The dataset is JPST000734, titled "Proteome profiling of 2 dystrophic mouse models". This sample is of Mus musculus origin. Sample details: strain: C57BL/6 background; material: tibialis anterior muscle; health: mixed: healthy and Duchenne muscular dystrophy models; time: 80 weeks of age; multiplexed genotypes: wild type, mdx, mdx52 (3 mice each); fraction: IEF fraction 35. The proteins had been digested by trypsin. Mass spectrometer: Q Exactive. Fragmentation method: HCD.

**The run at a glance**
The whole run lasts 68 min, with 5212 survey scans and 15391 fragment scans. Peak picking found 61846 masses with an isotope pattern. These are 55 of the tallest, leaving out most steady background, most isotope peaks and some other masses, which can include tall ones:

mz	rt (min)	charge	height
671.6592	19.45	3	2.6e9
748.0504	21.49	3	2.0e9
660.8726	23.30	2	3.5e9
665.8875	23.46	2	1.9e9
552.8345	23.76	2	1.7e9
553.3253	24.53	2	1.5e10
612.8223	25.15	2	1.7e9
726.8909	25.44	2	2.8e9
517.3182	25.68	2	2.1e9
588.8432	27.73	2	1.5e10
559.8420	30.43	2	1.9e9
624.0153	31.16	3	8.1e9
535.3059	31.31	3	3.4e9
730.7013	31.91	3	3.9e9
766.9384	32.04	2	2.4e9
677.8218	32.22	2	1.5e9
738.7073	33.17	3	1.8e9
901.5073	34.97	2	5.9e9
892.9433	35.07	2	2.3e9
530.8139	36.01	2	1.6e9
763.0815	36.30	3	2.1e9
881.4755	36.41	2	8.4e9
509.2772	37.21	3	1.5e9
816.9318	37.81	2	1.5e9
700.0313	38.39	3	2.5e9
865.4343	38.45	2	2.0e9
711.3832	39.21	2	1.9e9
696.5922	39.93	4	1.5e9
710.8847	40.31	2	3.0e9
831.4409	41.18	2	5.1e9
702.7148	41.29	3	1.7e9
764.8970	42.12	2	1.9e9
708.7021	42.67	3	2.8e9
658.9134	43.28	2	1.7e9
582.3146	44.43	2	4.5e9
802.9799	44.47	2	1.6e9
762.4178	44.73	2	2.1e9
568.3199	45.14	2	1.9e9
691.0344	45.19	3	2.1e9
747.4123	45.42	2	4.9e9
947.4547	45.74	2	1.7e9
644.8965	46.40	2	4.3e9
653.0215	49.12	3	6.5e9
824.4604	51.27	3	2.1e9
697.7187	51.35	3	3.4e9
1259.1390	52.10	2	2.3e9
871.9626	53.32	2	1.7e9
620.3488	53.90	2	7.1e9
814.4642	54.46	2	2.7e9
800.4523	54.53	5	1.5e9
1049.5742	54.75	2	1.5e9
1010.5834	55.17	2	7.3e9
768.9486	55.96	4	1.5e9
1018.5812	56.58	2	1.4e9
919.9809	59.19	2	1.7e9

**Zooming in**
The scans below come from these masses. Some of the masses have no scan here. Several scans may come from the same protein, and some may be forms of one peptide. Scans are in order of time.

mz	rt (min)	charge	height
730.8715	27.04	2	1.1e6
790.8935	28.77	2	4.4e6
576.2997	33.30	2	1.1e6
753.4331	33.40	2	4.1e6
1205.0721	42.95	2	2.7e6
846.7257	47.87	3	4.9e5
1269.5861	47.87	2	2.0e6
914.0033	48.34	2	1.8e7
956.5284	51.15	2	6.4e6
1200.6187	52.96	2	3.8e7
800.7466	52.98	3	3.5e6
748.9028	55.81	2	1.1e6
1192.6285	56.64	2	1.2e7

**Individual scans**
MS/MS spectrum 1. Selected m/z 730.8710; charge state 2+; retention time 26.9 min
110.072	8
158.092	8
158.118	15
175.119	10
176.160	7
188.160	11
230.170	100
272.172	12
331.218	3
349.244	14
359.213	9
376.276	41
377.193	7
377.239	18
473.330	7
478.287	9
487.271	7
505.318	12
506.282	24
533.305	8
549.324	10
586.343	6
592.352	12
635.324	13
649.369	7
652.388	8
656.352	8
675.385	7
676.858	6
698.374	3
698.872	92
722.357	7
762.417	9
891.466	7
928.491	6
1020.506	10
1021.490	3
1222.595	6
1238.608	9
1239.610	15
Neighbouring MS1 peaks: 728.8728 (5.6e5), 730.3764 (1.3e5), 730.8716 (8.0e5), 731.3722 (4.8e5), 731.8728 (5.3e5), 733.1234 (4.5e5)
Assignments: 230.170 = whole tag, 349.244 = a1, 376.276 = y1, 377.239 = b1, 478.287 = a2, 505.318 = y2, 506.282 = b2, 592.352 = y3, 635.324 = b3, 675.385 = y4-CH4SO, 698.872 = precursor-CH4SO++, 722.357 = b4, 762.417 = y5-CH4SO, 891.466 = y6-CH4SO, 1020.506 = y7-CH4SO
First choice: (+229.16)-FEESM(+15.99)SEK(+229.16) - probable, 95%

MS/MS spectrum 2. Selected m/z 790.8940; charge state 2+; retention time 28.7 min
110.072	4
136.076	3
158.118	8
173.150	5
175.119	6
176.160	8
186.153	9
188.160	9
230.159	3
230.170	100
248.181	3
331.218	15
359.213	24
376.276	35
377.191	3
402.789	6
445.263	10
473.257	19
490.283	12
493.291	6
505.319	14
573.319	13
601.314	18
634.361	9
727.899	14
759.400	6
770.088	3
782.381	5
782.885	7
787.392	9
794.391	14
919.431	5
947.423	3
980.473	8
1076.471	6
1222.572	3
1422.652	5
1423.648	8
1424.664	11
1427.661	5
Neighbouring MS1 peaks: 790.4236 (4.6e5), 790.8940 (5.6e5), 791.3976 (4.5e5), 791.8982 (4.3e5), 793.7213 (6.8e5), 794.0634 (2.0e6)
Assignments: 230.170 = whole tag, 331.218 = a1, 359.213 = b1, 376.276 = y1, 445.263 = a2, 473.257 = b2, 505.319 = y2, 573.319 = a3, 601.314 = b3, 634.361 = y3, 759.400 = a4, 782.381 = precursor-NH3++, 782.885 = precursor-NH3++ 13C, 787.392 = b4, 794.391 = y4, 919.431 = a5, 947.423 = b5, 980.473 = y5, 1076.471 = b6, 1222.572 = y7
First choice: (+229.16)-ENQWC(+57.02)EEK(+229.16) - secure, 99%

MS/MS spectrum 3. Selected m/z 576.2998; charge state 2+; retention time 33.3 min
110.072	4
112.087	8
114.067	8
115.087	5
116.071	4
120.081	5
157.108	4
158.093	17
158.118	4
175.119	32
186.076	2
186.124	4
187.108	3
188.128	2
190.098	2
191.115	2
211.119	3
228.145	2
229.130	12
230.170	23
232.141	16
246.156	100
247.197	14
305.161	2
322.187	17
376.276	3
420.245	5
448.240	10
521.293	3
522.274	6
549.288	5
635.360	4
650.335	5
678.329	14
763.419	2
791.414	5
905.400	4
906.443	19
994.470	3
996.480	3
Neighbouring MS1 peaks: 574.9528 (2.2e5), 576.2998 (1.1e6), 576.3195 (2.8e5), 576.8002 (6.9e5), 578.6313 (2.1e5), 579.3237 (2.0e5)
Assignments: no ion series assigned
First choice: unknown

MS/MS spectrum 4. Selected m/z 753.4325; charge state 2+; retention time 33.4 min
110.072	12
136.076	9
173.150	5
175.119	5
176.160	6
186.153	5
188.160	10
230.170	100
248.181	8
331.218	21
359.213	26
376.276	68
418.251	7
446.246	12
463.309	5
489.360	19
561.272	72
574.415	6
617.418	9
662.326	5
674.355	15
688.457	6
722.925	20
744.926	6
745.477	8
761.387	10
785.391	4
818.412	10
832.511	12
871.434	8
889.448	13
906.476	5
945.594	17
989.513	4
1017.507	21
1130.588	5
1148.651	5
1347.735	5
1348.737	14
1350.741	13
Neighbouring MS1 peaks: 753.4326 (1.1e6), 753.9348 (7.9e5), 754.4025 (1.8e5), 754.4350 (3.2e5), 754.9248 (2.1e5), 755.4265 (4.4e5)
Assignments: 230.170 = whole tag, 331.218 = a1, 359.213 = b1, 376.276 = y1, 418.251 = a2, 446.246 = b2, 489.360 = y2, 561.272 = b3, 617.418 = y3, 674.355 = b4, 688.457 = y4, 744.926 = precursor-NH3++, 745.477 = y5, 761.387 = b5, 818.412 = b6, 832.511 = y6, 871.434 = b7-H2O, 889.448 = b7, 945.594 = y7, 989.513 = a8, 1017.507 = b8, 1130.588 = b9
First choice: (+229.16)-ESDLSGAQIK(+229.16) - secure, 99%

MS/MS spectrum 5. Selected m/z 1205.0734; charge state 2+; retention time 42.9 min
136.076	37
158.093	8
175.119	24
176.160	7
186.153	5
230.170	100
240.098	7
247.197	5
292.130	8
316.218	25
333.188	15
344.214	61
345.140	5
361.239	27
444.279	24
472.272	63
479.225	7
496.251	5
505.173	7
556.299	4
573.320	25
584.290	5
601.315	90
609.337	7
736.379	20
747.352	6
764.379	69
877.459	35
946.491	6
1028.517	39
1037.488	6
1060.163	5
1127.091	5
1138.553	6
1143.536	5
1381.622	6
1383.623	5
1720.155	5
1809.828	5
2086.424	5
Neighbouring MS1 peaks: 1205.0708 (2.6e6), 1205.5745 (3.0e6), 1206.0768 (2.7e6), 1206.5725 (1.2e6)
Assignments: 136.076 = imm(Y), 158.093 = y1-NH3, 175.119 = y1, 230.170 = whole tag, 292.130 = internal-YQ, 316.218 = a1, 333.188 = y3, 344.214 = b1, 345.140 = internal-TQD, 444.279 = a2, 472.272 = b2, 479.225 = y4-NH3, 496.251 = y4, 505.173 = internal-C(+57.02)TQD, 573.320 = a3, 584.290 = b3-NH3, 601.315 = b3, 609.337 = y5, 736.379 = a4, 747.352 = b4-NH3, 764.379 = b4, 877.459 = b5, 1028.517 = y8, 1037.488 = b6, 1143.536 = y9, 1381.622 = b9
First choice: (+229.16)-NQEYIC(+57.02)TQDYQQLYGTR - secure, 99%

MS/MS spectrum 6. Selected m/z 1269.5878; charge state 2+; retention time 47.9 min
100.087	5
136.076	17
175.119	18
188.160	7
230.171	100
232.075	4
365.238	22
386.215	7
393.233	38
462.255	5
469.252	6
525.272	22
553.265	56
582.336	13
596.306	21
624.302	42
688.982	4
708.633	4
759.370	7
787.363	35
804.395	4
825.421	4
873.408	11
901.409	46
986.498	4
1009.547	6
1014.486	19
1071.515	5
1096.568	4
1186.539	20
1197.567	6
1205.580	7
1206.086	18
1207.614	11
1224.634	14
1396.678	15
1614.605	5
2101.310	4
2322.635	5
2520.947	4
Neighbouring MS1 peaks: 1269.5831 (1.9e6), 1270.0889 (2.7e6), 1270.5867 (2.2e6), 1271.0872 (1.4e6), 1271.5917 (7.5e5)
Assignments: 136.076 = imm(Y), 175.119 = y1, 230.171 = whole tag, 232.075 = internal-C(+57.02)A, 365.238 = a1, 386.215 = y3-CH4SO, 393.233 = b1, 525.272 = a2, 553.265 = b2, 596.306 = a3, 624.302 = b3, 759.370 = a4, 787.363 = b4, 873.408 = a5, 901.409 = b5, 986.498 = a6, 1014.486 = b6, 1071.515 = b7, 1186.539 = b8
First choice: (+229.16)-YC(+57.02)AYNIGDQSAINELM(+15.99)QM(+15.99)R - secure, 99%

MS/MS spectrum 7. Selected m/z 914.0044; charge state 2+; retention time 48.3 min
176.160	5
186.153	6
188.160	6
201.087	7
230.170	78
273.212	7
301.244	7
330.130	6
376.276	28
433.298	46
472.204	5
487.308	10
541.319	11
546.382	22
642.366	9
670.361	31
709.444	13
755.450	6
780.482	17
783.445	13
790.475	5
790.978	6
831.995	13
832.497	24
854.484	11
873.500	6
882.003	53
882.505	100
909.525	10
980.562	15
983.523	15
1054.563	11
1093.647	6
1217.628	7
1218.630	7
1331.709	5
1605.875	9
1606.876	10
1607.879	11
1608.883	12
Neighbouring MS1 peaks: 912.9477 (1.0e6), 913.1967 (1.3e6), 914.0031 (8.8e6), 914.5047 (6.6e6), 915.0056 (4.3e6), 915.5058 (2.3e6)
Assignments: 230.170 = whole tag, 376.276 = y1, 433.298 = y2, 541.319 = b2-CH4SO, 546.382 = y3, 670.361 = b3-CH4SO, 709.444 = y4, 780.482 = y5, 783.445 = b4-CH4SO, 854.484 = b5-CH4SO, 882.003 = precursor-CH4SO++, 882.505 = precursor-CH4SO++ 13C, 909.525 = y6, 980.562 = y7, 983.523 = b6-CH4SO, 1054.563 = b7-CH4SO, 1093.647 = y8, 1217.628 = b8-CH4SO, 1218.630 = b8-CH4SO 13C
First choice: (+229.16)-M(+15.99)K(+100.02)EIAEAYLGK(+229.16) - favoured, 75% / something else - outside chance, 25%

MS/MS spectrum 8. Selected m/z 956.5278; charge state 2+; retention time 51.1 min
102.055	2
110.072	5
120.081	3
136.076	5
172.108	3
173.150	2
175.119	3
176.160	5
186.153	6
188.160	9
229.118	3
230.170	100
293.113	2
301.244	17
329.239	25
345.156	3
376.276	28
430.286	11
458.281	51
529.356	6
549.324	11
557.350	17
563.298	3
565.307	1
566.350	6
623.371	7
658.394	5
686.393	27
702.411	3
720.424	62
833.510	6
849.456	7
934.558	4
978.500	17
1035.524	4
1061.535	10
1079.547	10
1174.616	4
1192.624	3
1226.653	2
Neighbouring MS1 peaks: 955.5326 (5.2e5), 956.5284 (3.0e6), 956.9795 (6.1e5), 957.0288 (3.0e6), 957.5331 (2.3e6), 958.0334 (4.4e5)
Assignments: 102.055 = imm(E), 136.076 = imm(Y), 229.118 = internal-EV, 230.170 = whole tag, 293.113 = internal-EY, 301.244 = a1, 329.239 = b1, 345.156 = internal-PGW(+3.99), 376.276 = y1, 430.286 = a2, 458.281 = b2, 529.356 = a3, 549.324 = y2-NH3, 557.350 = b3, 566.350 = y2, 623.371 = y3, 658.394 = a4, 686.393 = b4, 702.411 = y4-H2O, 720.424 = y4, 833.510 = y5, 849.456 = b5, 934.558 = y6, 978.500 = b6, 1061.535 = b7-H2O, 1079.547 = b7, 1174.616 = b8-H2O, 1192.624 = b8, 1226.653 = y8
First choice: (+229.16)-VEVEYETLPGW(+3.99)K(+229.16) - probable, 90%

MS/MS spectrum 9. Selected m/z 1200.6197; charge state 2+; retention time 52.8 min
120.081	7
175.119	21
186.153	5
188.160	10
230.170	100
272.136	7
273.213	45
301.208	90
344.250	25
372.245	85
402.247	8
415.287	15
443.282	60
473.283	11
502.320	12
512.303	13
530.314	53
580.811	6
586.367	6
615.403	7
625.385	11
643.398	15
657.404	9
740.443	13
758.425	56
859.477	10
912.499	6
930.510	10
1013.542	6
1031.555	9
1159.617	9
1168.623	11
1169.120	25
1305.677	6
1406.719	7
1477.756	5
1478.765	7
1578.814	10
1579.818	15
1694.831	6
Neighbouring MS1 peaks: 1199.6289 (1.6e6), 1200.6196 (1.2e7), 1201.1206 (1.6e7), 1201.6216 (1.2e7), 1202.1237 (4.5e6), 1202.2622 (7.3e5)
Assignments: 120.081 = imm(F), 175.119 = y1, 230.170 = whole tag, 272.136 = y2-NH3, 273.213 = a1, 301.208 = b1, 344.250 = a2, 372.245 = b2, 402.247 = y3, 415.287 = a3, 443.282 = b3, 473.283 = y4, 502.320 = a4, 512.303 = b4-H2O, 530.314 = b4, 586.367 = y5, 615.403 = a5, 625.385 = b5-H2O, 643.398 = b5, 657.404 = y6, 740.443 = y7-CH4SO, 758.425 = b6, 859.477 = b7, 912.499 = b8-H2O, 930.510 = b8, 1013.542 = b9-H2O, 1031.555 = b9, 1168.623 = precursor-CH4SO++, 1169.120 = precursor-CH4SO++ 13C, 1305.677 = y12-CH4SO, 1406.719 = y13-CH4SO, 1477.756 = y14-CH4SO, 1478.765 = y14-CH4SO 13C, 1578.814 = y15-CH4SO, 1579.818 = y15-CH4SO 13C
First choice: (+229.16)-AAASLDTATFSTTEM(+15.99)ALALNR - secure, 99%

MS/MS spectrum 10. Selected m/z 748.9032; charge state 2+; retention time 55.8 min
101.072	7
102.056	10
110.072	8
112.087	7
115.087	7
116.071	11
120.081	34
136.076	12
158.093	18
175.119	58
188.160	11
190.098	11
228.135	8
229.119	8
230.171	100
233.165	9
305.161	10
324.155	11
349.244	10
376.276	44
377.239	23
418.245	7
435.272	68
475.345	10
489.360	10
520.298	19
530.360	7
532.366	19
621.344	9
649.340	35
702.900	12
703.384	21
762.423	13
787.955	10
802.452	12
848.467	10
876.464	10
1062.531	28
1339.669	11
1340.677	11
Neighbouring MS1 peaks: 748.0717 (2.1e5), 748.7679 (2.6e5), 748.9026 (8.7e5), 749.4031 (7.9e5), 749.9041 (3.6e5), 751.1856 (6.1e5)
Assignments: 102.056 = imm(E), 112.087 = imm(R-NH3), 120.081 = imm(F), 158.093 = y1-NH3, 175.119 = y1, 228.135 = internal-LN, 229.119 = internal-DL, 230.171 = whole tag, 305.161 = y2-NH3, 349.244 = a1, 377.239 = b1, 418.245 = y3-NH3, 435.272 = y3, 520.298 = b2, 649.340 = b3, 762.423 = b4, 848.467 = y7, 876.464 = b5, 1062.531 = b7
First choice: (+229.16)-FE(+14.02)ELNADLFR - probable, 90%

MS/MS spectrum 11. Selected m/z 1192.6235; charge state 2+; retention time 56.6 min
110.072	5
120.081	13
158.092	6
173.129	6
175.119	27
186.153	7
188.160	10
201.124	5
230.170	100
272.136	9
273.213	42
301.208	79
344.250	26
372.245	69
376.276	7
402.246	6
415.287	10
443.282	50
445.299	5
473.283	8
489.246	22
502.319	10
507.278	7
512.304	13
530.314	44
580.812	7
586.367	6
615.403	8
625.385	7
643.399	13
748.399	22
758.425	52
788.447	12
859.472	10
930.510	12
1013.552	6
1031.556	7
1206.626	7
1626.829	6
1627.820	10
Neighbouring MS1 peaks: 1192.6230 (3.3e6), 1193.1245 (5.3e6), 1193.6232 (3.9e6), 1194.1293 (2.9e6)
Relative to scan 9, this peptide measures about 15.99 Da lighter. Shared peaks include scan 9's b6, b7, b8, b9, y1, y3, y4 and y5.
Assignments: 120.081 = imm(F), 158.092 = y1-NH3, 173.129 = internal-SL-CO, 175.119 = y1, 201.124 = internal-SL, 230.170 = whole tag, 272.136 = y2-NH3, 273.213 = a1, 301.208 = b1, 344.250 = a2, 372.245 = b2, 402.246 = y3, 415.287 = a3, 443.282 = b3, 473.283 = y4, 502.319 = a4, 512.304 = b4-H2O, 530.314 = b4, 586.367 = y5, 615.403 = a5, 625.385 = b5-H2O, 643.399 = b5, 758.425 = b6, 788.447 = y7, 859.472 = b7, 930.510 = b8, 1013.552 = b9-H2O, 1031.556 = b9, 1206.626 = y11, 1626.829 = y15, 1627.820 = y15 13C
First choice: (+229.16)-AAASLDTATFSTTEMALALNR - secure, 99%

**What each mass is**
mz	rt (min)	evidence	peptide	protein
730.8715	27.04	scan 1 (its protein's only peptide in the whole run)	(+229.16)-FEESM(+15.99)SEK(+229.16)	Glg1 (rests on one peptide)
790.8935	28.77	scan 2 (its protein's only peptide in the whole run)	(+229.16)-ENQWC(+57.02)EEK(+229.16)	Skp1 (rests on one peptide)
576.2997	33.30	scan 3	unknown	-
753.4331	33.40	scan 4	(+229.16)-ESDLSGAQIK(+229.16)	Lmnb1
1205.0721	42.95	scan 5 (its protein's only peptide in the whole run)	(+229.16)-NQEYIC(+57.02)TQDYQQLYGTR	Ablim3 (rests on one peptide)
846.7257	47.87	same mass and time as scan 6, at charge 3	(+229.16)-YC(+57.02)AYNIGDQSAINELM(+15.99)QM(+15.99)R	Srp68
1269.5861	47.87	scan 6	(+229.16)-YC(+57.02)AYNIGDQSAINELM(+15.99)QM(+15.99)R	Srp68
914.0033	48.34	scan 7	(+229.16)-M(+15.99)K(+100.02)EIAEAYLGK(+229.16) (uncertain)	Hspa8, if the peptide is right
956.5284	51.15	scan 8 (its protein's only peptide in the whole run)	(+229.16)-VEVEYETLPGW(+3.99)K(+229.16)	Adss1 (rests on one peptide)
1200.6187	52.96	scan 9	(+229.16)-AAASLDTATFSTTEM(+15.99)ALALNR	Ryr1
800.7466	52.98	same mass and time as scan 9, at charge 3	(+229.16)-AAASLDTATFSTTEM(+15.99)ALALNR	Ryr1
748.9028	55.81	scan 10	(+229.16)-FE(+14.02)ELNADLFR	Hspa8 (or a close relative)
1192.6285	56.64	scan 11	(+229.16)-AAASLDTATFSTTEMALALNR	Ryr1